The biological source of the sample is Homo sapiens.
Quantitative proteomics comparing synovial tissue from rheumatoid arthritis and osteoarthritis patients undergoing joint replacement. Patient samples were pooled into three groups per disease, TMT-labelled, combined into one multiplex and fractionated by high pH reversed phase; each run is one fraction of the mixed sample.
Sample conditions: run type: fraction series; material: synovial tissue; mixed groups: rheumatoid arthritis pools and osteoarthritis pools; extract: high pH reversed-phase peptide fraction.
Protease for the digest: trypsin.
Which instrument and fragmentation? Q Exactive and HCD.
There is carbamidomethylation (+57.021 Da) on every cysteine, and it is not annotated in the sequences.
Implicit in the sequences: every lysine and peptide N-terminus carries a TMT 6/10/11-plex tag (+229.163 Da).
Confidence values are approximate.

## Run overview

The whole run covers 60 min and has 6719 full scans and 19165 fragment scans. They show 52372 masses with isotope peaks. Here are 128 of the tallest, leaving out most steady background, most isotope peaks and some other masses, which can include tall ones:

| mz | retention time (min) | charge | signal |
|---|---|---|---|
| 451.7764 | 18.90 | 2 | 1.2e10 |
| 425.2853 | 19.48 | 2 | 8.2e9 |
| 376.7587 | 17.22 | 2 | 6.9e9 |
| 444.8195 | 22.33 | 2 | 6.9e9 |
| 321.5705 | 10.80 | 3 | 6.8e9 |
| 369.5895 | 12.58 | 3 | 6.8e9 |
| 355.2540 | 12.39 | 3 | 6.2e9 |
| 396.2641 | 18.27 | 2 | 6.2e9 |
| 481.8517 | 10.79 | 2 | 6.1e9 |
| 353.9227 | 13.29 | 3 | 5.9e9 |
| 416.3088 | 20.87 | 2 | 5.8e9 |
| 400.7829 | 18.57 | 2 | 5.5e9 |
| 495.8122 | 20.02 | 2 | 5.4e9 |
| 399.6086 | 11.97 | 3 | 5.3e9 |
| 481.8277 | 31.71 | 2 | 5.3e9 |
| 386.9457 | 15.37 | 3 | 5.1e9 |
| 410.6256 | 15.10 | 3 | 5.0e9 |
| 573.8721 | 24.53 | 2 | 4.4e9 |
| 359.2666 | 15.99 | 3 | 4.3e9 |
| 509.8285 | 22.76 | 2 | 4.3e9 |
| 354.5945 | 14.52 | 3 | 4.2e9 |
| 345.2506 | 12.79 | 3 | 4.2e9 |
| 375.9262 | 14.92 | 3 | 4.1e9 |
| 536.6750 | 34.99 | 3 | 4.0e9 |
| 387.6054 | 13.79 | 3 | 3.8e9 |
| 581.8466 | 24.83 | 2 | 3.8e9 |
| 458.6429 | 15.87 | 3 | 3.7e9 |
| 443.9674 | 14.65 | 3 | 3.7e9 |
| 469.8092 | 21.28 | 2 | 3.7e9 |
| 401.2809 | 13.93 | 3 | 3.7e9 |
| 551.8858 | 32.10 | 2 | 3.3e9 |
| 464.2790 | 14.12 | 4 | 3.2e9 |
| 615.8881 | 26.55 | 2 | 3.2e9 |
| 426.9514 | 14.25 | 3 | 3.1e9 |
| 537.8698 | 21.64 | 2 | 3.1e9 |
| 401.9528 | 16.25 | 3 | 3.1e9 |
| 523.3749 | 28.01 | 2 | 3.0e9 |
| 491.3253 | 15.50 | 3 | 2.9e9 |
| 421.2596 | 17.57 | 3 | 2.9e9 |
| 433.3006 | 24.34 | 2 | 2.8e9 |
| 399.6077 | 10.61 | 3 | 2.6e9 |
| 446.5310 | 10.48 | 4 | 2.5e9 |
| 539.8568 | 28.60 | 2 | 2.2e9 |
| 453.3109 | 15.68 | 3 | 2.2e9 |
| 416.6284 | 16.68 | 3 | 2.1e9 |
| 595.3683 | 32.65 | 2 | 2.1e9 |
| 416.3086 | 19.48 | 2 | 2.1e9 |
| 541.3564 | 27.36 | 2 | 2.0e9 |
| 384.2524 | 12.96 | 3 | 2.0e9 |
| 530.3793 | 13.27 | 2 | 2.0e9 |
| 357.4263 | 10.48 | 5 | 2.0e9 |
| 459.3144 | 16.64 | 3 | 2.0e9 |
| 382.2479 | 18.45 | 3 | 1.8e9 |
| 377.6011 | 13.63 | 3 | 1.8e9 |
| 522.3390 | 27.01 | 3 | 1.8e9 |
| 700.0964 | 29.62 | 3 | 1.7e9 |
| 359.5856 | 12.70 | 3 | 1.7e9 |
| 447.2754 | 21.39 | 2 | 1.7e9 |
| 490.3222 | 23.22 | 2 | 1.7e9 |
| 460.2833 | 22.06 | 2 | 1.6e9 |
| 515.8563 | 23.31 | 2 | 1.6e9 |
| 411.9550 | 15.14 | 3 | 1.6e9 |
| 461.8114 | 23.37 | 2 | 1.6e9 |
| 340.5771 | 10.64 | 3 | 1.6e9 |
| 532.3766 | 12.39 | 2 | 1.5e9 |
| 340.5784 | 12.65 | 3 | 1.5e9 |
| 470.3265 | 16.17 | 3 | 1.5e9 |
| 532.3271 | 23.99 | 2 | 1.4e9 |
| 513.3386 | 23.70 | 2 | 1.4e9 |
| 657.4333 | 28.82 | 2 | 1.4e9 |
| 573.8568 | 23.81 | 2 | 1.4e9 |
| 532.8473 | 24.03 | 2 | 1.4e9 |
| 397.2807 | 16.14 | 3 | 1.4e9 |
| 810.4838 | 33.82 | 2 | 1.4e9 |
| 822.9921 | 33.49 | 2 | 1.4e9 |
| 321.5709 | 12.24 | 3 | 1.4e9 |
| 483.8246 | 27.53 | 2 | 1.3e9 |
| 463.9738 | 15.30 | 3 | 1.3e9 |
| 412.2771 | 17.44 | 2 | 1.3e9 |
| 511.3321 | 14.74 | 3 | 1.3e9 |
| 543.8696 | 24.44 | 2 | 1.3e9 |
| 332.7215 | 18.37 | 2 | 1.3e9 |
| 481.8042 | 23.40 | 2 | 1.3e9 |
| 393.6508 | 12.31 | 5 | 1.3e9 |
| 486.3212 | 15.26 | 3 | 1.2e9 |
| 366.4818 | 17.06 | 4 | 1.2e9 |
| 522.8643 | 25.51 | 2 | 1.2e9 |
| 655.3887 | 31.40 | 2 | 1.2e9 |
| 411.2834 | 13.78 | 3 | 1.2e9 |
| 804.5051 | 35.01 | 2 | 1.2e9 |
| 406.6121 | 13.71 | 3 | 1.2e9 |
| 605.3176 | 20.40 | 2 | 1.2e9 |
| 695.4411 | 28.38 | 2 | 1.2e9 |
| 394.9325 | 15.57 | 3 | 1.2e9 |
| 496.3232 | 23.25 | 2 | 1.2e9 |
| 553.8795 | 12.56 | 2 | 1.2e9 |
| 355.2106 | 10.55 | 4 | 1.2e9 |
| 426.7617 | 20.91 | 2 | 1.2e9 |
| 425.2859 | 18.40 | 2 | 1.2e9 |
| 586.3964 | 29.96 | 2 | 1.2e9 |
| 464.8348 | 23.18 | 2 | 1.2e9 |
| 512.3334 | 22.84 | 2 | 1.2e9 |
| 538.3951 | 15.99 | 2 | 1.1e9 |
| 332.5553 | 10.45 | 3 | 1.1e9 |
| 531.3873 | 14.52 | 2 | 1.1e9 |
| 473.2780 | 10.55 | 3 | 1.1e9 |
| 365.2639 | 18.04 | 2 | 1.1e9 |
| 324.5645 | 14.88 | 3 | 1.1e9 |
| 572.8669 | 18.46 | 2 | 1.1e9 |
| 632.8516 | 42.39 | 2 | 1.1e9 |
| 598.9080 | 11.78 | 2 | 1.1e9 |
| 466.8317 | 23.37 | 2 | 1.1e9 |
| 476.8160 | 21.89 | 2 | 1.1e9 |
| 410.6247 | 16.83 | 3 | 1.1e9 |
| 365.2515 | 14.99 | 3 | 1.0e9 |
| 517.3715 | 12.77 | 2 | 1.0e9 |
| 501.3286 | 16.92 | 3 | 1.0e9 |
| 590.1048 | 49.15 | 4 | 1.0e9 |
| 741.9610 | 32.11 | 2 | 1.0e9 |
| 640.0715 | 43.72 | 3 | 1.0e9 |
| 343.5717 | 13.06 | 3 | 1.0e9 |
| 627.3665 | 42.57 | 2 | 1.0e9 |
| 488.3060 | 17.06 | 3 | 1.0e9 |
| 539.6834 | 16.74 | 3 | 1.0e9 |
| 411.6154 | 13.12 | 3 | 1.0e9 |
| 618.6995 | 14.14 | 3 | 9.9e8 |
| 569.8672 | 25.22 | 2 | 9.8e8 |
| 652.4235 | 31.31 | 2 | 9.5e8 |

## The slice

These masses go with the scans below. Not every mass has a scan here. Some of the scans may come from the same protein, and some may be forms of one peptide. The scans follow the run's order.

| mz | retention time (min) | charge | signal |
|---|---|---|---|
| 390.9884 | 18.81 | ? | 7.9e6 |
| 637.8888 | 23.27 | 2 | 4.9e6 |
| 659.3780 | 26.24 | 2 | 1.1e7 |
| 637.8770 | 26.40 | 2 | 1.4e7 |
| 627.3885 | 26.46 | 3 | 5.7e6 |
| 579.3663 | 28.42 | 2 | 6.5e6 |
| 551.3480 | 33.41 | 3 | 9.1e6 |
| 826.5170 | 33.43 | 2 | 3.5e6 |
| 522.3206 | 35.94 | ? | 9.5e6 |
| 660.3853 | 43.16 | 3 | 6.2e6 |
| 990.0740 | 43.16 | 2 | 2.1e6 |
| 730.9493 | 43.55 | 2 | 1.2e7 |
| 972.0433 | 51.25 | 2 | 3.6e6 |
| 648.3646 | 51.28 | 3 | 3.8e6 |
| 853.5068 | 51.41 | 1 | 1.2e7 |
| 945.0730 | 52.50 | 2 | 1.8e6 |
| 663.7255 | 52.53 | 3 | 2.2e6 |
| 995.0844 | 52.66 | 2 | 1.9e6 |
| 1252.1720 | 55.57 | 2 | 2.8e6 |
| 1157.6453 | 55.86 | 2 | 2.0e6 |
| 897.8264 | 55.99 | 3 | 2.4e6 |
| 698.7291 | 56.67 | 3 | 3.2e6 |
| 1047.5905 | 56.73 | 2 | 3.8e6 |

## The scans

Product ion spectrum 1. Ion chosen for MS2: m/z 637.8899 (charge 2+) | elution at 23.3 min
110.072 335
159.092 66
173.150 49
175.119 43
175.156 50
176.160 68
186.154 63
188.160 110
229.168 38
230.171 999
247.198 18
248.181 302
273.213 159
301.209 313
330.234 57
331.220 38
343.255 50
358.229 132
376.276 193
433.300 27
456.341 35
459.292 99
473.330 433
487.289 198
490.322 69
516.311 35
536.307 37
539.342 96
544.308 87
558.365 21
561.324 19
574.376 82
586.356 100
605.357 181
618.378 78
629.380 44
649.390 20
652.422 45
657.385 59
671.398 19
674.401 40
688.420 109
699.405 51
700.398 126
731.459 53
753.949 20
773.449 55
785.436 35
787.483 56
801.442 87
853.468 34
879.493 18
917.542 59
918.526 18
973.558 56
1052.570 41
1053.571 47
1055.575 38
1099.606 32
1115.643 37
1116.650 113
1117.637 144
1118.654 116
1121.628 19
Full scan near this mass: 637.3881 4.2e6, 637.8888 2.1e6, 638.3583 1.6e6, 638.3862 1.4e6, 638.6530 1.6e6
Suggested sequence: QWIQGGK (good)
Source protein: Endoplasmic reticulum mannosyl-oligosaccharide 1,2-alpha-mannosidase (MAN1B1, Q9UKM7)
Peak annotations:
110.072 335 none
159.092 66 imm W
173.150 49 none
175.119 43 none
175.156 50 none
176.160 68 none
186.154 63 none
188.160 110 none
229.168 38 none
230.171 999 whole tag
247.198 18 none
248.181 302 none
273.213 159 none
301.209 313 none
330.234 57 a1
331.220 38 none
343.255 50 none
358.229 132 b1
376.276 193 y1
433.300 27 y2
456.341 35 none
459.292 99 none
473.330 433 none
487.289 198 none
490.322 69 y3
516.311 35 a2
536.307 37 none
539.342 96 none
544.308 87 b2
558.365 21 none
561.324 19 none
574.376 82 none
586.356 100 none
605.357 181 none
618.378 78 y4
629.380 44 precursor-NH3²⁺
649.390 20 none
652.422 45 none
657.385 59 b3
671.398 19 none
674.401 40 none
688.420 109 none
699.405 51 none
700.398 126 none
731.459 53 y5
753.949 20 none
773.449 55 none
785.436 35 none
787.483 56 none
801.442 87 none
853.468 34 none
879.493 18 none
917.542 59 y6
918.526 18 none
973.558 56 none
1052.570 41 none
1053.571 47 none
1055.575 38 none
1099.606 32 none
1115.643 37 none
1116.650 113 none
1117.637 144 none
1118.654 116 none
1121.628 19 none

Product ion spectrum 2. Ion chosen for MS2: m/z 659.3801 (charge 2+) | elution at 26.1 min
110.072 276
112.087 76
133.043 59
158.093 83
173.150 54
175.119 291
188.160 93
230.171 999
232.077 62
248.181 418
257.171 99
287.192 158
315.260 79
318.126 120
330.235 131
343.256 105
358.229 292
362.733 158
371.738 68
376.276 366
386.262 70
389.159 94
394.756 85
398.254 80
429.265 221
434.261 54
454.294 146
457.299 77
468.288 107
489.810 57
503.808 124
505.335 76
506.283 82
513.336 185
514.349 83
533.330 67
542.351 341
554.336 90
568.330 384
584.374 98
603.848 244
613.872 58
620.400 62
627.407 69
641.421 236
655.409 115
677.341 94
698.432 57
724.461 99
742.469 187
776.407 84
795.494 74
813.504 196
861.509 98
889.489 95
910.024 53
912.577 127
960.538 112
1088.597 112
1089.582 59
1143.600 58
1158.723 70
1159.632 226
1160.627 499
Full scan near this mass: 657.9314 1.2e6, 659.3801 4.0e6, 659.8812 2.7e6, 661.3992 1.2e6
Suggested sequence: GAALVTAVACR (firm)
Source protein: Hexokinase-3 (HK3, P52790)
Peak annotations:
110.072 276 none
112.087 76 imm R-NH3
133.043 59 imm C(cam)
158.093 83 y1-NH3
173.150 54 none
175.119 291 y1
188.160 93 none
230.171 999 whole tag
232.077 62 none
248.181 418 none
257.171 99 none
287.192 158 b1
315.260 79 none
318.126 120 y2-NH3
330.235 131 a2
343.256 105 none
358.229 292 b2
362.733 158 none
371.738 68 none
376.276 366 none
386.262 70 none
389.159 94 y3-NH3
394.756 85 none
398.254 80 none
429.265 221 b3
434.261 54 none
454.294 146 none
457.299 77 none
468.288 107 none
489.810 57 none
503.808 124 none
505.335 76 none
506.283 82 none
513.336 185 none
514.349 83 none
533.330 67 none
542.351 341 b4
554.336 90 none
568.330 384 none
584.374 98 none
603.848 244 none
613.872 58 none
620.400 62 none
627.407 69 none
641.421 236 b5
655.409 115 none
677.341 94 y6
698.432 57 none
724.461 99 b6-H2O
742.469 187 b6
776.407 84 y7
795.494 74 b7-H2O
813.504 196 b7
861.509 98 none
889.489 95 y8
910.024 53 none
912.577 127 b8
960.538 112 y9
1088.597 112 none
1089.582 59 none
1143.600 58 none
1158.723 70 none
1159.632 226 none
1160.627 499 none

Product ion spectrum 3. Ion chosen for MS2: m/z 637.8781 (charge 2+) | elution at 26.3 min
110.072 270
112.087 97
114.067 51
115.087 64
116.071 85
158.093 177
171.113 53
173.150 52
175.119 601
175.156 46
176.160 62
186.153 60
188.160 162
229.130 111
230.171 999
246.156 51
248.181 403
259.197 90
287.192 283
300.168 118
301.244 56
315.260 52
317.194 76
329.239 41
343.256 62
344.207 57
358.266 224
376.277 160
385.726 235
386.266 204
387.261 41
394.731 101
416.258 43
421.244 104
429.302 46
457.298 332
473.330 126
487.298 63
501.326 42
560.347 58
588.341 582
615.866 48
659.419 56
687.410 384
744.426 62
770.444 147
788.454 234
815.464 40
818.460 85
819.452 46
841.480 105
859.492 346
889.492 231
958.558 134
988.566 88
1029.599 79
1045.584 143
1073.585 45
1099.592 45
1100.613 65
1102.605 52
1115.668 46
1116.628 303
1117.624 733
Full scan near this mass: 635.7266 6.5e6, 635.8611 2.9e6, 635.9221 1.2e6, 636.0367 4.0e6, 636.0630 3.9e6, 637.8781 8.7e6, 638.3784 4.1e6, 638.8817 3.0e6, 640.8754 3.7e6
Suggested sequence: GVAMVTAVAAR (firm)
Source protein: Hexokinase-3 (HK3, P52790)
Peak annotations:
110.072 270 none
112.087 97 imm R-NH3
114.067 51 none
115.087 64 none
116.071 85 none
158.093 177 y1-NH3
171.113 53 int(VA)
173.150 52 none
175.119 601 y1
175.156 46 none
176.160 62 none
186.153 60 none
188.160 162 none
229.130 111 y2-NH3
230.171 999 whole tag
246.156 51 y2
248.181 403 none
259.197 90 a1
287.192 283 b1
300.168 118 y3-NH3
301.244 56 none
315.260 52 none
317.194 76 y3
329.239 41 none
343.256 62 none
344.207 57 y7²⁺
358.266 224 a2
376.277 160 none
385.726 235 none
386.266 204 b2
387.261 41 none
394.731 101 none
416.258 43 y4
421.244 104 none
429.302 46 a3
457.298 332 b3
473.330 126 none
487.298 63 y5
501.326 42 none
560.347 58 a4
588.341 582 b4
615.866 48 none
659.419 56 none
687.410 384 b5
744.426 62 none
770.444 147 b6-H2O
788.454 234 b6
815.464 40 none
818.460 85 y8
819.452 46 none
841.480 105 b7-H2O
859.492 346 b7
889.492 231 y9
958.558 134 b8
988.566 88 y10
1029.599 79 b9
1045.584 143 none
1073.585 45 none
1099.592 45 none
1100.613 65 none
1102.605 52 none
1115.668 46 none
1116.628 303 none
1117.624 733 none

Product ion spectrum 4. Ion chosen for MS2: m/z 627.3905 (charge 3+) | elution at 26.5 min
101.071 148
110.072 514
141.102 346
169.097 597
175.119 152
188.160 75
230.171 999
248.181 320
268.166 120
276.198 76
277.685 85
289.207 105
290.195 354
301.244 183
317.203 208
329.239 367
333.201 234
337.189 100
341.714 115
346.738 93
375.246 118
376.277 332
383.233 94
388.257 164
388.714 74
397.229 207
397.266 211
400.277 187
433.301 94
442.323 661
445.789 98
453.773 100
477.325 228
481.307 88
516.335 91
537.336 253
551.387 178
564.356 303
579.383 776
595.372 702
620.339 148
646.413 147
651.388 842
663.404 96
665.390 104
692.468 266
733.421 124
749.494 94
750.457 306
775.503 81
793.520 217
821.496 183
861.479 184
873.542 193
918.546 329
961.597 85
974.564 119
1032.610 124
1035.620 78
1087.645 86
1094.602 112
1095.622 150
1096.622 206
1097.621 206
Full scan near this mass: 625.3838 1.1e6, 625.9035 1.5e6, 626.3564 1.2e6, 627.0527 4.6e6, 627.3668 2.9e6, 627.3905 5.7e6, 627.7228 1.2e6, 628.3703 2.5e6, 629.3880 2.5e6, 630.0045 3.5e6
Suggested sequence: VLHLTPAPAVSSTK picked at isotope +1 (firm)
Source protein: Perilipin-1 (PLIN1, O60240)
Peak annotations:
101.071 148 none
110.072 514 imm H
141.102 346 int(PA-CO)
169.097 597 int(PA)
175.119 152 none
188.160 75 none
230.171 999 whole tag
248.181 320 none
268.166 120 int(PAV)
276.198 76 none
277.685 85 none
289.207 105 none
290.195 354 b3²⁺
301.244 183 a1
317.203 208 none
329.239 367 b1
333.201 234 none
337.189 100 int(PAPA)
341.714 115 none
346.738 93 b4²⁺
375.246 118 none
376.277 332 y1
383.233 94 int(LTPA)
388.257 164 b5-H2O²⁺
388.714 74 none
397.229 207 none
397.266 211 b5²⁺
400.277 187 none
433.301 94 none
442.323 661 b2
445.789 98 b6²⁺
453.773 100 none
477.325 228 y2
481.307 88 b7²⁺
516.335 91 none
537.336 253 none
551.387 178 a3
564.356 303 y3
579.383 776 b3
595.372 702 none
620.339 148 none
646.413 147 none
651.388 842 y4
663.404 96 none
665.390 104 none
692.468 266 b4
733.421 124 none
749.494 94 none
750.457 306 y5
775.503 81 b5-H2O
793.520 217 b5
821.496 183 y6
861.479 184 none
873.542 193 none
918.546 329 y7
961.597 85 b7
974.564 119 none
1032.610 124 none
1035.620 78 none
1087.645 86 none
1094.602 112 none
1095.622 150 none
1096.622 206 none
1097.621 206 none

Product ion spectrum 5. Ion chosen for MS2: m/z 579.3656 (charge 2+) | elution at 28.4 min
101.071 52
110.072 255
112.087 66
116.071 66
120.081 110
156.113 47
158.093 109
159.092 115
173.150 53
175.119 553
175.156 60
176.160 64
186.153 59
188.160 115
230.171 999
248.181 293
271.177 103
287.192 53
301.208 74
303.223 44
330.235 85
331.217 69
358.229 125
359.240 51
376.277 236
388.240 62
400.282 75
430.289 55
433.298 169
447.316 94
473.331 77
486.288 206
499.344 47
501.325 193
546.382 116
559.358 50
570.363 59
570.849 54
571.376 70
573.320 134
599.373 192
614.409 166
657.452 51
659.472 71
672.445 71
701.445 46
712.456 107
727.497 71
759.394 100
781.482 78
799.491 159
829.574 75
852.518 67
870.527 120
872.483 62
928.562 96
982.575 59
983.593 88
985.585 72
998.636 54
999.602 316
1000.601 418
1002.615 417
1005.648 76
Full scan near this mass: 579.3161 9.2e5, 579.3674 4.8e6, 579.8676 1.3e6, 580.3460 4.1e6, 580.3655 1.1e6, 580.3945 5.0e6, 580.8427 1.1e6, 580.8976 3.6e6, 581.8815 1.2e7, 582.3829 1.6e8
Suggested sequence: QQLLSAIR (firm)
Source protein: Fibulin-7 (FBLN7, Q53RD9)
Peak annotations:
101.071 52 imm Q
110.072 255 none
112.087 66 imm R-NH3
116.071 66 none
120.081 110 none
156.113 47 none
158.093 109 y1-NH3
159.092 115 none
173.150 53 none
175.119 553 y1
175.156 60 none
176.160 64 none
186.153 59 none
188.160 115 none
230.171 999 whole tag
248.181 293 none
271.177 103 y2-NH3
287.192 53 none
301.208 74 none
303.223 44 none
330.235 85 a1
331.217 69 none
358.229 125 b1
359.240 51 y3
376.277 236 none
388.240 62 none
400.282 75 none
430.289 55 none
433.298 169 none
447.316 94 none
473.331 77 none
486.288 206 b2
499.344 47 none
501.325 193 none
546.382 116 none
559.358 50 y5
570.363 59 precursor-H2O²⁺
570.849 54 precursor-NH3²⁺
571.376 70 a3
573.320 134 none
599.373 192 b3
614.409 166 none
657.452 51 none
659.472 71 none
672.445 71 y6
701.445 46 none
712.456 107 b4
727.497 71 none
759.394 100 none
781.482 78 b5-H2O
799.491 159 b5
829.574 75 none
852.518 67 b6-H2O
870.527 120 b6
872.483 62 none
928.562 96 none
982.575 59 none
983.593 88 none
985.585 72 none
998.636 54 none
999.602 316 none
1000.601 418 none
1002.615 417 none
1005.648 76 none

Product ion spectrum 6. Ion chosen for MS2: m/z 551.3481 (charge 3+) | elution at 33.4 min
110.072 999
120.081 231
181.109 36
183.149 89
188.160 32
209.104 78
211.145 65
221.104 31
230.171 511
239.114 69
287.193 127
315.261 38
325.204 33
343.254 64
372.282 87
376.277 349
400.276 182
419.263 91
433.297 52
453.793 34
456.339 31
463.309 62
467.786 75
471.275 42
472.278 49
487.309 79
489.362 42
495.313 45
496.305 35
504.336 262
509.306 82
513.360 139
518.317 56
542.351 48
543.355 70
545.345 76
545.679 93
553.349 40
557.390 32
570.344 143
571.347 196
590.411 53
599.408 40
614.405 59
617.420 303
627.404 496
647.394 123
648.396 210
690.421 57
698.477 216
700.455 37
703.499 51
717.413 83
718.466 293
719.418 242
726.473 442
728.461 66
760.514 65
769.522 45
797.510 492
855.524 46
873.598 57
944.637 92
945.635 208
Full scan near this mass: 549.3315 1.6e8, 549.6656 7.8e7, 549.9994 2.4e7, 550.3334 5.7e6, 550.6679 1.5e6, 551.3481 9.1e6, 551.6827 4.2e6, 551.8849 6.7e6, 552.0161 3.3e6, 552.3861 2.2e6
Suggested sequence: GLLGGVAHTLQK (firm)
Source protein: Perilipin-1 (PLIN1, O60240)
Peak annotations:
110.072 999 imm H
120.081 231 none
181.109 36 int(AH-CO)
183.149 89 none
188.160 32 none
209.104 78 int(AH)
211.145 65 none
221.104 31 int(HT-H2O)
230.171 511 whole tag
239.114 69 int(HT)
287.193 127 b1
315.261 38 none
325.204 33 none
343.254 64 none
372.282 87 a2
376.277 349 y1
400.276 182 b2
419.263 91 y5-H2O²⁺
433.297 52 none
453.793 34 none
456.339 31 none
463.309 62 none
467.786 75 b8²⁺
471.275 42 none
472.278 49 none
487.309 79 y2-NH3
489.362 42 none
495.313 45 none
496.305 35 none
504.336 262 y2
509.306 82 b9-H2O²⁺
513.360 139 b3
518.317 56 b9²⁺
542.351 48 none
543.355 70 none
545.345 76 precursor-H2O³⁺
545.679 93 precursor-H2O³⁺ M+1
553.349 40 none
557.390 32 none
570.344 143 y9²⁺
571.347 196 none
590.411 53 none
599.408 40 y3-H2O
614.405 59 none
617.420 303 y3
627.404 496 b5
647.394 123 none
648.396 210 none
690.421 57 none
698.477 216 a6
700.455 37 y4-H2O
703.499 51 none
717.413 83 none
718.466 293 y4
719.418 242 none
726.473 442 b6
728.461 66 none
760.514 65 none
769.522 45 none
797.510 492 b7
855.524 46 y5
873.598 57 none
944.637 92 none
945.635 208 none

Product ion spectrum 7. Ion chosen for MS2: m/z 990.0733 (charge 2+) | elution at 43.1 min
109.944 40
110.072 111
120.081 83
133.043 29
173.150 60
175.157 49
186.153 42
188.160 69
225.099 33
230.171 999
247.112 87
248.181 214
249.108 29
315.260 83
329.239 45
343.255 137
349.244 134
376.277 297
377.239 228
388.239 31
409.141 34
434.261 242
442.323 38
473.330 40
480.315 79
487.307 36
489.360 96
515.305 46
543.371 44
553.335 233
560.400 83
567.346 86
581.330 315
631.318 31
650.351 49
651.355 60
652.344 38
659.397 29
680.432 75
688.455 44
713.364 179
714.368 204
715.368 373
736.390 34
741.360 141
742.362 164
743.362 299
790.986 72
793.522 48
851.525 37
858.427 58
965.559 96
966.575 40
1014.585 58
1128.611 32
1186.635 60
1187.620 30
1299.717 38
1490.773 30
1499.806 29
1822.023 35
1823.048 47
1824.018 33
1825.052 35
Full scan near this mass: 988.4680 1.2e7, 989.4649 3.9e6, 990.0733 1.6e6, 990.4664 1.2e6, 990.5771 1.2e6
Suggested sequence: LHSLLGDYYQAIK (firm)
Source protein: Eukaryotic translation initiation factor 3 subunit L (EIF3L, Q9Y262)
Peak annotations:
109.944 40 none
110.072 111 imm H
120.081 83 none
133.043 29 none
173.150 60 none
175.157 49 none
186.153 42 none
188.160 69 none
225.099 33 none
230.171 999 whole tag
247.112 87 none
248.181 214 none
249.108 29 none
315.260 83 a1
329.239 45 none
343.255 137 b1
349.244 134 none
376.277 297 y1
377.239 228 none
388.239 31 none
409.141 34 none
434.261 242 none
442.323 38 none
473.330 40 none
480.315 79 b2
487.307 36 none
489.360 96 y2
515.305 46 none
543.371 44 y3-NH3
553.335 233 none
560.400 83 y3
567.346 86 b3
581.330 315 none
631.318 31 none
650.351 49 none
651.355 60 none
652.344 38 none
659.397 29 none
680.432 75 b4
688.455 44 y4
713.364 179 none
714.368 204 none
715.368 373 none
736.390 34 none
741.360 141 none
742.362 164 none
743.362 299 none
790.986 72 none
793.522 48 b5
851.525 37 y5
858.427 58 none
965.559 96 b7
966.575 40 none
1014.585 58 y6
1128.611 32 none
1186.635 60 y8
1187.620 30 none
1299.717 38 y9
1490.773 30 b11
1499.806 29 none
1822.023 35 none
1823.048 47 none
1824.018 33 none
1825.052 35 none

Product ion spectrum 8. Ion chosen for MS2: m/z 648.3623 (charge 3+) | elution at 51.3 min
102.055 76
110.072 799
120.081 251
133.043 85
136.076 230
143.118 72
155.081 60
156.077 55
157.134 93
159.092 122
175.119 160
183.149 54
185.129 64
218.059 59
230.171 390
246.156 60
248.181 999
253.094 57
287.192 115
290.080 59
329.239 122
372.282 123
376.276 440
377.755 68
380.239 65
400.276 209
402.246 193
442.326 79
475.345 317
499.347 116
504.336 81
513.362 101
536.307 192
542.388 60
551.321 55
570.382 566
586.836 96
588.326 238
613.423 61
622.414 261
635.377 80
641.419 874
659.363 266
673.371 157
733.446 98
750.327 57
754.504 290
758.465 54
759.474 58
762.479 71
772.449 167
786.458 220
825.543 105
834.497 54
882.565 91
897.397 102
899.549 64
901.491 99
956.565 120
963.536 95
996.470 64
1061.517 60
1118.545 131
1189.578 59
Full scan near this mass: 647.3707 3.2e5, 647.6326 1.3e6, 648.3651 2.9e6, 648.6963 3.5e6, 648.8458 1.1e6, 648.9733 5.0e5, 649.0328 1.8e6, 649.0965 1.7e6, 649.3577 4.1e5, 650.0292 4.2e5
Suggested sequence: VLGAALAGCELAWGVAR (firm)
Source protein: Perilipin-1 (PLIN1, O60240)
Peak annotations:
102.055 76 imm E
110.072 799 none
120.081 251 none
133.043 85 imm C(cam)
136.076 230 none
143.118 72 none
155.081 60 none
156.077 55 none
157.134 93 none
159.092 122 imm W
175.119 160 y1
183.149 54 none
185.129 64 none
218.059 59 none
230.171 390 whole tag
246.156 60 y2
248.181 999 none
253.094 57 none
287.192 115 none
290.080 59 none
329.239 122 b1
372.282 123 none
376.276 440 none
377.755 68 none
380.239 65 none
400.276 209 none
402.246 193 y4
442.326 79 b2
475.345 317 none
499.347 116 b3
504.336 81 none
513.362 101 none
536.307 192 none
542.388 60 a4
551.321 55 none
570.382 566 b4
586.836 96 none
588.326 238 y5
613.423 61 a5
622.414 261 none
635.377 80 none
641.419 874 b5
659.363 266 y6
673.371 157 none
733.446 98 none
750.327 57 none
754.504 290 b6
758.465 54 none
759.474 58 none
762.479 71 none
772.449 167 y7
786.458 220 none
825.543 105 b7
834.497 54 none
882.565 91 b8
897.397 102 none
899.549 64 none
901.491 99 y8
956.565 120 none
963.536 95 none
996.470 64 none
1061.517 60 y9
1118.545 131 y10
1189.578 59 y11

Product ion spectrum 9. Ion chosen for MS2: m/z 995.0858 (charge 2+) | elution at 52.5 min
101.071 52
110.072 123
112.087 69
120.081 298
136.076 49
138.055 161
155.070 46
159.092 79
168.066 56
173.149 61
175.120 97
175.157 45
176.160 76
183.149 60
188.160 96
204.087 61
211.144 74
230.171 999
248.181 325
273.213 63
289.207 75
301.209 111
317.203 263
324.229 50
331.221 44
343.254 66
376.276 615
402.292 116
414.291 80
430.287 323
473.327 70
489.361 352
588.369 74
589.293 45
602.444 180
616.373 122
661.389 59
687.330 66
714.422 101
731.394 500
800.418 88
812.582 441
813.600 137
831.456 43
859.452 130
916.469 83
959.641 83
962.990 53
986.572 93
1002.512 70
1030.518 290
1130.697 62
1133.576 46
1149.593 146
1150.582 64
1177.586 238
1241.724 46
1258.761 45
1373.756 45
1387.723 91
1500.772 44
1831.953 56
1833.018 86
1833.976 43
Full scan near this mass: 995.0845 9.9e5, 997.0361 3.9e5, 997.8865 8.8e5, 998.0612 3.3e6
Suggested sequence: SLWDQGNFPLIIK (firm)
Source protein: T-cell surface glycoprotein CD4 (CD4, P01730)
Peak annotations:
101.071 52 imm Q
110.072 123 none
112.087 69 none
120.081 298 imm F
136.076 49 none
138.055 161 none
155.070 46 none
159.092 79 imm W
168.066 56 none
173.149 61 none
175.120 97 none
175.157 45 none
176.160 76 none
183.149 60 int(PL-CO)
188.160 96 none
204.087 61 none
211.144 74 int(PL)
230.171 999 whole tag
248.181 325 none
273.213 63 none
289.207 75 a1
301.209 111 none
317.203 263 b1
324.229 50 int(PLI)
331.221 44 none
343.254 66 none
376.276 615 y1
402.292 116 a2
414.291 80 none
430.287 323 b2
473.327 70 none
489.361 352 y2
588.369 74 a3
589.293 45 none
602.444 180 y3
616.373 122 b3
661.389 59 none
687.330 66 none
714.422 101 none
731.394 500 b4
800.418 88 none
812.582 441 y5
813.600 137 none
831.456 43 a5
859.452 130 b5
916.469 83 b6
959.641 83 none
962.990 53 none
986.572 93 precursor-NH3²⁺
1002.512 70 none
1030.518 290 b7
1130.697 62 none
1133.576 46 none
1149.593 146 a8
1150.582 64 none
1177.586 238 b8
1241.724 46 none
1258.761 45 none
1373.756 45 none
1387.723 91 b10
1500.772 44 none
1831.953 56 none
1833.018 86 none
1833.976 43 none

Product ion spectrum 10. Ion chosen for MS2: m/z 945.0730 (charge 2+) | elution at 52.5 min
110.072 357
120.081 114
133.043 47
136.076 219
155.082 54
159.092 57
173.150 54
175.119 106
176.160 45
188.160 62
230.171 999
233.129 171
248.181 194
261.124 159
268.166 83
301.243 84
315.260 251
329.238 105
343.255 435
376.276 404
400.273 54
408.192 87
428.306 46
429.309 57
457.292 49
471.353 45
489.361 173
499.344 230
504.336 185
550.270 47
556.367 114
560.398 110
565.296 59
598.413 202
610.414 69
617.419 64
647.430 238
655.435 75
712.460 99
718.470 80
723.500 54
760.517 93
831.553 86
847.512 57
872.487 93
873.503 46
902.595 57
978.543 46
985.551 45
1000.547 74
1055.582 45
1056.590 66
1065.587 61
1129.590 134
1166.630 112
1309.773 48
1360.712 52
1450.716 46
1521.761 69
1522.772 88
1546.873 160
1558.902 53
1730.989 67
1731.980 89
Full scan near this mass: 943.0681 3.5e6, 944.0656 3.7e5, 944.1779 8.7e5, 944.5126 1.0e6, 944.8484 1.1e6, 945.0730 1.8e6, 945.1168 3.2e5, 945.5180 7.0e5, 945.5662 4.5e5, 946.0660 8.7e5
Suggested sequence: LPGLITSMETIGAK (good)
Source protein: Exocyst complex component 7 (EXOC7, Q9UPT5)
Peak annotations:
110.072 357 none
120.081 114 none
133.043 47 none
136.076 219 none
155.082 54 none
159.092 57 none
173.150 54 none
175.119 106 none
176.160 45 none
188.160 62 none
230.171 999 whole tag
233.129 171 none
248.181 194 none
261.124 159 none
268.166 83 int(PGL)
301.243 84 none
315.260 251 a1
329.238 105 none
343.255 435 b1
376.276 404 y1
400.273 54 none
408.192 87 none
428.306 46 none
429.309 57 none
457.292 49 none
471.353 45 none
489.361 173 none
499.344 230 none
504.336 185 y3
550.270 47 none
556.367 114 none
560.398 110 none
565.296 59 none
598.413 202 none
610.414 69 b4
617.419 64 y4
647.430 238 none
655.435 75 none
712.460 99 none
718.470 80 y5
723.500 54 b5
760.517 93 none
831.553 86 none
847.512 57 y6
872.487 93 none
873.503 46 none
902.595 57 none
978.543 46 y7
985.551 45 none
1000.547 74 none
1055.582 45 none
1056.590 66 none
1065.587 61 y8
1129.590 134 none
1166.630 112 y9
1309.773 48 none
1360.712 52 none
1450.716 46 none
1521.761 69 none
1522.772 88 none
1546.873 160 y13
1558.902 53 none
1730.989 67 none
1731.980 89 none

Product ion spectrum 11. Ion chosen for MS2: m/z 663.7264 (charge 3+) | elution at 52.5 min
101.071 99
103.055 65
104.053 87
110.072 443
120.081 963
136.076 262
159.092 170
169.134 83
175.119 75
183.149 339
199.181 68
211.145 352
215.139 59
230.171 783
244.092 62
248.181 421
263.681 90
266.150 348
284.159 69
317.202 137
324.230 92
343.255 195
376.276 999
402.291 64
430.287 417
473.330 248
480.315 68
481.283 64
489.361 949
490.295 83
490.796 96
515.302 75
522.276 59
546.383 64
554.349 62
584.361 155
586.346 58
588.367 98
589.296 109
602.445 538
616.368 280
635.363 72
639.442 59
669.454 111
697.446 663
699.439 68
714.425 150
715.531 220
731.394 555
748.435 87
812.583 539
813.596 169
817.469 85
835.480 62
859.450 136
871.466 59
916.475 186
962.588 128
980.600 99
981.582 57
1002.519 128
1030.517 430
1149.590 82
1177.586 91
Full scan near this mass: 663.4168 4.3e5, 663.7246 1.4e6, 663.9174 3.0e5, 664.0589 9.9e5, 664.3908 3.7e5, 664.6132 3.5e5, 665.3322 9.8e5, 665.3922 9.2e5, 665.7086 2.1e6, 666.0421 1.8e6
Same neutral mass as scan 9, in a different charge state and at about the same time. Recurring here: scan 9's b5, b6, b7, b8, y1, y2, y3 and y5.
Suggested sequence: SLWDQGNFPLIIK (firm)
Source protein: T-cell surface glycoprotein CD4 (CD4, P01730)
Peak annotations:
101.071 99 imm Q
103.055 65 none
104.053 87 none
110.072 443 none
120.081 963 imm F
136.076 262 none
159.092 170 imm W
169.134 83 none
175.119 75 none
183.149 339 int(PL-CO)
199.181 68 none
211.145 352 int(PL)
215.139 59 none
230.171 783 whole tag
244.092 62 int(DQ)
248.181 421 none
263.681 90 none
266.150 348 none
284.159 69 none
317.202 137 b1
324.230 92 int(PLI)
343.255 195 none
376.276 999 y1
402.291 64 a2
430.287 417 b2
473.330 248 none
480.315 68 none
481.283 64 none
489.361 949 y2
490.295 83 none
490.796 96 none
515.302 75 none
522.276 59 none
546.383 64 none
554.349 62 none
584.361 155 none
586.346 58 none
588.367 98 a3
589.296 109 none
602.445 538 y3
616.368 280 b3
635.363 72 none
639.442 59 none
669.454 111 none
697.446 663 none
699.439 68 none
714.425 150 none
715.531 220 y4
731.394 555 b4
748.435 87 none
812.583 539 y5
813.596 169 none
817.469 85 none
835.480 62 none
859.450 136 b5
871.466 59 none
916.475 186 b6
962.588 128 none
980.600 99 none
981.582 57 none
1002.519 128 a7
1030.517 430 b7
1149.590 82 a8
1177.586 91 b8

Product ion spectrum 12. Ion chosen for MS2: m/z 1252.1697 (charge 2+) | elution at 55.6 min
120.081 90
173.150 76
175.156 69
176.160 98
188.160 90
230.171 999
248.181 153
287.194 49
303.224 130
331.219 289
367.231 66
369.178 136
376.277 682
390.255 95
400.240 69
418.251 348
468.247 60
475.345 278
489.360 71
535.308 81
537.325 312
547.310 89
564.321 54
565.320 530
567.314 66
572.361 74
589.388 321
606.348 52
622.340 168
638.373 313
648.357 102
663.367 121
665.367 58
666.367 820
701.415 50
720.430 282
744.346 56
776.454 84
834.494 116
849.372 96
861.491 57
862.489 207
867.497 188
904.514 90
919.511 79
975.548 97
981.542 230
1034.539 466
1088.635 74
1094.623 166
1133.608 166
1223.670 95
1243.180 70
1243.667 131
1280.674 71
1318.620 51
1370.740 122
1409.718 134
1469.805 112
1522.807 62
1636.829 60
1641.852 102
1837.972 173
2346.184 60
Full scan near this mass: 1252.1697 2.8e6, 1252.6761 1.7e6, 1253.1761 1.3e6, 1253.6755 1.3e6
Suggested sequence: TSFTPVGDVFELNFMNVK (firm)
Source protein: Dolichyl-diphosphooligosaccharide--protein glycosyltransferase subunit 2 (RPN2, P04844)
Peak annotations:
120.081 90 imm F
173.150 76 none
175.156 69 none
176.160 98 none
188.160 90 none
230.171 999 whole tag
248.181 153 none
287.194 49 none
303.224 130 a1
331.219 289 b1
367.231 66 none
369.178 136 int(PVGD)
376.277 682 y1
390.255 95 a2
400.240 69 b2-H2O
418.251 348 b2
468.247 60 int(PVGDV)
475.345 278 y2
489.360 71 none
535.308 81 none
537.325 312 a3
547.310 89 b3-H2O
564.321 54 none
565.320 530 b3
567.314 66 none
572.361 74 y3-NH3
589.388 321 y3
606.348 52 none
622.340 168 none
638.373 313 a4
648.357 102 b4-H2O
663.367 121 none
665.367 58 none
666.367 820 b4
701.415 50 none
720.430 282 y4
744.346 56 none
776.454 84 none
834.494 116 a6
849.372 96 none
861.491 57 none
862.489 207 b6
867.497 188 y5
904.514 90 none
919.511 79 b7
975.548 97 none
981.542 230 y6
1034.539 466 b8
1088.635 74 none
1094.623 166 y7
1133.608 166 b9
1223.670 95 y8
1243.180 70 none
1243.667 131 precursor-NH3²⁺
1280.674 71 b10
1318.620 51 none
1370.740 122 y9
1409.718 134 b11
1469.805 112 y10
1522.807 62 b12
1636.829 60 none
1641.852 102 y12
1837.972 173 y14
2346.184 60 none

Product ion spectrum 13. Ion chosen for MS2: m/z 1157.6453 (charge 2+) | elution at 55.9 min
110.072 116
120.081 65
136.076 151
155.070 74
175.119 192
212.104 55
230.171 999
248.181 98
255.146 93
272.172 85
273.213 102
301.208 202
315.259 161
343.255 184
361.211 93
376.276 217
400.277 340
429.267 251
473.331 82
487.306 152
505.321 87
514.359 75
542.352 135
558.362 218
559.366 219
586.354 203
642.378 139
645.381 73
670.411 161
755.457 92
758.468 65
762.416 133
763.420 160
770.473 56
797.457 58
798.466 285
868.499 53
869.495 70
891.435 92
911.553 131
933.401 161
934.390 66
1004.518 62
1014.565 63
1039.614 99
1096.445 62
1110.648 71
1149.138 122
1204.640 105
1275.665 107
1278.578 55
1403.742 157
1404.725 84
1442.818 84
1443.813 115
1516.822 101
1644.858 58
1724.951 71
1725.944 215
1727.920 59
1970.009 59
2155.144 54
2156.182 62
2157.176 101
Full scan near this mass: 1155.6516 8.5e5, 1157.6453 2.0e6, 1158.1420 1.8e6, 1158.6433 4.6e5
Suggested sequence: AQLQQIQASLLGSMEQALR (firm)
Source protein: Hexokinase-3 (HK3, P52790)
Peak annotations:
110.072 116 none
120.081 65 none
136.076 151 none
155.070 74 none
175.119 192 y1
212.104 55 none
230.171 999 whole tag
248.181 98 none
255.146 93 none
272.172 85 none
273.213 102 a1
301.208 202 b1
315.259 161 none
343.255 184 none
361.211 93 none
376.276 217 none
400.277 340 none
429.267 251 b2
473.331 82 none
487.306 152 y4
505.321 87 none
514.359 75 a3
542.352 135 b3
558.362 218 none
559.366 219 none
586.354 203 none
642.378 139 none
645.381 73 none
670.411 161 b4
755.457 92 none
758.468 65 none
762.416 133 none
763.420 160 none
770.473 56 a5
797.457 58 none
798.466 285 b5
868.499 53 none
869.495 70 none
891.435 92 y8
911.553 131 b6
933.401 161 none
934.390 66 none
1004.518 62 y9
1014.565 63 none
1039.614 99 b7
1096.445 62 none
1110.648 71 b8
1149.138 122 precursor-NH3²⁺
1204.640 105 y11
1275.665 107 y12
1278.578 55 none
1403.742 157 y13
1404.725 84 none
1442.818 84 none
1443.813 115 none
1516.822 101 y14
1644.858 58 y15
1724.951 71 none
1725.944 215 none
1727.920 59 none
1970.009 59 none
2155.144 54 none
2156.182 62 none
2157.176 101 none

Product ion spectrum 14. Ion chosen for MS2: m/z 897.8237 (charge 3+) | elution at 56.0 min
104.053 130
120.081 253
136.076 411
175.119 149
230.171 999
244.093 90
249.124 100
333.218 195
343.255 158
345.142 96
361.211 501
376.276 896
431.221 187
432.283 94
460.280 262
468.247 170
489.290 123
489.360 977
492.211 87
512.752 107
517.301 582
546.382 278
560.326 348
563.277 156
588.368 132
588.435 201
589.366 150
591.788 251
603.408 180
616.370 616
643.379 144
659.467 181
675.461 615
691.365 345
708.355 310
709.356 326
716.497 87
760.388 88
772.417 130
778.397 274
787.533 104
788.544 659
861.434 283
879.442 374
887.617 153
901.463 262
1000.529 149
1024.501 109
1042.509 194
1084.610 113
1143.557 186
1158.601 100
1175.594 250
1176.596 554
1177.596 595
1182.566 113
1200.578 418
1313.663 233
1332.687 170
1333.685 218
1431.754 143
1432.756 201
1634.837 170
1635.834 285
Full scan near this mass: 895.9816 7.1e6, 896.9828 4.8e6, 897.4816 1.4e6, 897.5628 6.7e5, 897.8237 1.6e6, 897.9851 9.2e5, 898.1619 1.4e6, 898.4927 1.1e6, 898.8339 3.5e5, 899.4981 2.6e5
Suggested sequence: STAAMSTYTGIFTDQVLSVLK (good)
Source protein: Apolipoprotein C-II (APOC2, P02655)
Peak annotations:
104.053 130 imm M
120.081 253 imm F
136.076 411 imm Y
175.119 149 none
230.171 999 whole tag
244.093 90 int(DQ)
249.124 100 int(FT)
333.218 195 none
343.255 158 none
345.142 96 int(TDQ)
361.211 501 none
376.276 896 y1
431.221 187 none
432.283 94 none
460.280 262 none
468.247 170 none
489.290 123 b3
489.360 977 y2
492.211 87 int(FTDQ)
512.752 107 none
517.301 582 none
546.382 278 none
560.326 348 b4
563.277 156 none
588.368 132 none
588.435 201 y3
589.366 150 none
591.788 251 none
603.408 180 none
616.370 616 none
643.379 144 none
659.467 181 none
675.461 615 y4
691.365 345 b5
708.355 310 none
709.356 326 none
716.497 87 none
760.388 88 b6-H2O
772.417 130 none
778.397 274 b6
787.533 104 none
788.544 659 y5
861.434 283 b7-H2O
879.442 374 b7
887.617 153 y6
901.463 262 none
1000.529 149 none
1024.501 109 b8-H2O
1042.509 194 b8
1084.610 113 none
1143.557 186 b9
1158.601 100 none
1175.594 250 none
1176.596 554 none
1177.596 595 none
1182.566 113 b10-H2O
1200.578 418 b10
1313.663 233 b11
1332.687 170 none
1333.685 218 none
1431.754 143 none
1432.756 201 none
1634.837 170 none
1635.834 285 none

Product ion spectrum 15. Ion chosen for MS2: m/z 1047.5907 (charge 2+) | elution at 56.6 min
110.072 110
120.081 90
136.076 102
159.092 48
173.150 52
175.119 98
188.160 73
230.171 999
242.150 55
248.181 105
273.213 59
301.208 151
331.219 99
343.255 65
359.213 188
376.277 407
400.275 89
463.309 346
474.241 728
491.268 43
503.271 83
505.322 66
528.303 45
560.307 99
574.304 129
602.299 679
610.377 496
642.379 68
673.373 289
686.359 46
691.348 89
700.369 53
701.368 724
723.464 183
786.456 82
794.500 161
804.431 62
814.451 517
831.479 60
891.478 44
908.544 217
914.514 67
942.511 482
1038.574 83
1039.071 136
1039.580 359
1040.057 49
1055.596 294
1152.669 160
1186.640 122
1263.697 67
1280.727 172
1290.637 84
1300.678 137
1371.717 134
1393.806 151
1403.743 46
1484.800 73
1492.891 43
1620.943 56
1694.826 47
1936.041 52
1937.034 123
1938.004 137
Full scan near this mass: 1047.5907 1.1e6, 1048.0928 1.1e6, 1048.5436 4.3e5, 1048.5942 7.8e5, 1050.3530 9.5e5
Suggested sequence: EDQVIQLMNAIFSK (firm)
Source protein: Dolichyl-diphosphooligosaccharide--protein glycosyltransferase subunit 2 (RPN2, P04844)
Peak annotations:
110.072 110 none
120.081 90 imm F
136.076 102 none
159.092 48 none
173.150 52 none
175.119 98 none
188.160 73 none
230.171 999 whole tag
242.150 55 int(IQ)
248.181 105 none
273.213 59 none
301.208 151 none
331.219 99 a1
343.255 65 none
359.213 188 b1
376.277 407 y1
400.275 89 none
463.309 346 y2
474.241 728 b2
491.268 43 none
503.271 83 none
505.322 66 none
528.303 45 none
560.307 99 none
574.304 129 a3
602.299 679 b3
610.377 496 y3
642.379 68 none
673.373 289 a4
686.359 46 none
691.348 89 none
700.369 53 none
701.368 724 b4
723.464 183 y4
786.456 82 a5
794.500 161 y5
804.431 62 none
814.451 517 b5
831.479 60 none
891.478 44 none
908.544 217 y6
914.514 67 a6
942.511 482 b6
1038.574 83 none
1039.071 136 precursor-NH3²⁺
1039.580 359 y7
1040.057 49 none
1055.596 294 b7
1152.669 160 y8
1186.640 122 b8
1263.697 67 y9-NH3
1280.727 172 y9
1290.637 84 none
1300.678 137 b9
1371.717 134 b10
1393.806 151 y10
1403.743 46 none
1484.800 73 b11
1492.891 43 y11
1620.943 56 y12
1694.826 47 none
1936.041 52 none
1937.034 123 none
1938.004 137 none

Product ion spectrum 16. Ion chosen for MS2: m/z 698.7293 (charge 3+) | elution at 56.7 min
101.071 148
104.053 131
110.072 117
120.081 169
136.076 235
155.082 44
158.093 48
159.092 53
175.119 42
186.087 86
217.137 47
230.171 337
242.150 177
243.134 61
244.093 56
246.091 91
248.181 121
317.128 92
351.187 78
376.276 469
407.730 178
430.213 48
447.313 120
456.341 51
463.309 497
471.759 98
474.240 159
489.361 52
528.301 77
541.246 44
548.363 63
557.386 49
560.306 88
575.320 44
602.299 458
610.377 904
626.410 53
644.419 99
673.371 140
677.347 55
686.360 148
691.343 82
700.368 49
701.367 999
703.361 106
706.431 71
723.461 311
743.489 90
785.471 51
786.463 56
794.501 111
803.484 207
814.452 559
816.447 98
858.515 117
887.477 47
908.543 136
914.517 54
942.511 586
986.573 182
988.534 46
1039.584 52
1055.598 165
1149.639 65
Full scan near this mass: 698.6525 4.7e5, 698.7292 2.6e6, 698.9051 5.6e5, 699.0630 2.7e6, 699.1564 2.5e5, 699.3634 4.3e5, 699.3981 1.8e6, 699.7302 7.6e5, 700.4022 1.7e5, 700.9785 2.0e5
Same neutral mass as scan 15, in a different charge state and at about the same time. The peaks in common include scan 15's b7, y1, y2, y3, y4, y5, y6 and y7.
Suggested sequence: EDQVIQLMNAIFSK (firm)
Source protein: Dolichyl-diphosphooligosaccharide--protein glycosyltransferase subunit 2 (RPN2, P04844)
Peak annotations:
101.071 148 imm Q
104.053 131 imm M
110.072 117 none
120.081 169 imm F
136.076 235 none
155.082 44 none
158.093 48 int(NA-CO)
159.092 53 none
175.119 42 none
186.087 86 int(NA)
217.137 47 none
230.171 337 whole tag
242.150 177 int(IQ)
243.134 61 none
244.093 56 int(DQ)
246.091 91 int(MN)
248.181 121 none
317.128 92 int(MNA)
351.187 78 none
376.276 469 y1
407.730 178 none
430.213 48 int(LMNA)
447.313 120 none
456.341 51 none
463.309 497 y2
471.759 98 none
474.240 159 b2
489.361 52 none
528.301 77 none
541.246 44 none
548.363 63 none
557.386 49 none
560.306 88 none
575.320 44 none
602.299 458 b3
610.377 904 y3
626.410 53 none
644.419 99 none
673.371 140 a4
677.347 55 none
686.360 148 none
691.343 82 none
700.368 49 none
701.367 999 b4
703.361 106 none
706.431 71 y4-NH3
723.461 311 y4
743.489 90 none
785.471 51 none
786.463 56 none
794.501 111 y5
803.484 207 none
814.452 559 b5
816.447 98 none
858.515 117 none
887.477 47 none
908.543 136 y6
914.517 54 a6
942.511 586 b6
986.573 182 none
988.534 46 none
1039.584 52 y7
1055.598 165 b7
1149.639 65 none

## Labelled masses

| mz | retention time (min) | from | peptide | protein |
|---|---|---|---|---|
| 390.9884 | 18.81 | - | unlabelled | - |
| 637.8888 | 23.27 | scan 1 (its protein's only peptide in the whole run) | QWIQGGK | MAN1B1 (rests on one peptide) |
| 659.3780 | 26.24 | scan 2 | GAALVTAVACR | HK3 |
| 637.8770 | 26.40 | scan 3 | GVAMVTAVAAR | HK3 |
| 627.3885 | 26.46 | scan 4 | VLHLTPAPAVSSTK picked at isotope +1 | PLIN1 |
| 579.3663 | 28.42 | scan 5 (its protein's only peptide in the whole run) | QQLLSAIR | FBLN7 (rests on one peptide) |
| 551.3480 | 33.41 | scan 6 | GLLGGVAHTLQK | PLIN1 |
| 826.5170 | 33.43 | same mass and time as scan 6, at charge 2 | GLLGGVAHTLQK | PLIN1 |
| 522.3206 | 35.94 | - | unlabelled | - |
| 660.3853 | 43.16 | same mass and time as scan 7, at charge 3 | LHSLLGDYYQAIK | EIF3L |
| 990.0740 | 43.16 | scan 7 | LHSLLGDYYQAIK | EIF3L |
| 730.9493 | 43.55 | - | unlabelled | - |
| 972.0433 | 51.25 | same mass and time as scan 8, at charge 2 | VLGAALAGCELAWGVAR | PLIN1 |
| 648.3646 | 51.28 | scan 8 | VLGAALAGCELAWGVAR | PLIN1 |
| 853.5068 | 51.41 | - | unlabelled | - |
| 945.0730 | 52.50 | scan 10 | LPGLITSMETIGAK | EXOC7 |
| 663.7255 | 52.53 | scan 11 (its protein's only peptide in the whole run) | SLWDQGNFPLIIK | CD4 (rests on one peptide) |
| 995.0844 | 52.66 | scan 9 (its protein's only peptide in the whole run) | SLWDQGNFPLIIK | CD4 (rests on one peptide) |
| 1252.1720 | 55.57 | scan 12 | TSFTPVGDVFELNFMNVK | RPN2 |
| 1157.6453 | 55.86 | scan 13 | AQLQQIQASLLGSMEQALR | HK3 |
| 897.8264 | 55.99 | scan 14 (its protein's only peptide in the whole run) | STAAMSTYTGIFTDQVLSVLK | APOC2 (rests on one peptide) |
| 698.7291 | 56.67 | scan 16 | EDQVIQLMNAIFSK | RPN2 |
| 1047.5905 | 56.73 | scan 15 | EDQVIQLMNAIFSK | RPN2 |

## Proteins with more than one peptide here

- Scans 2, 3 and 13: 3 peptides of Hexokinase-3 (HK3, P52790). These scans cover residues 45-63, 465-475 and 906-916 of its 923 residues.
- Scans 4, 6 and 8: 3 peptides of Perilipin-1 (PLIN1, O60240). These scans cover residues 142-158, 330-341 and 364-377 of its 522 residues.
- Scans 12, 15 and 16: 2 peptides of Dolichyl-diphosphooligosaccharide--protein glycosyltransferase subunit 2 (RPN2, P04844). These scans cover residues 230-243 and 323-340 of its 631 residues.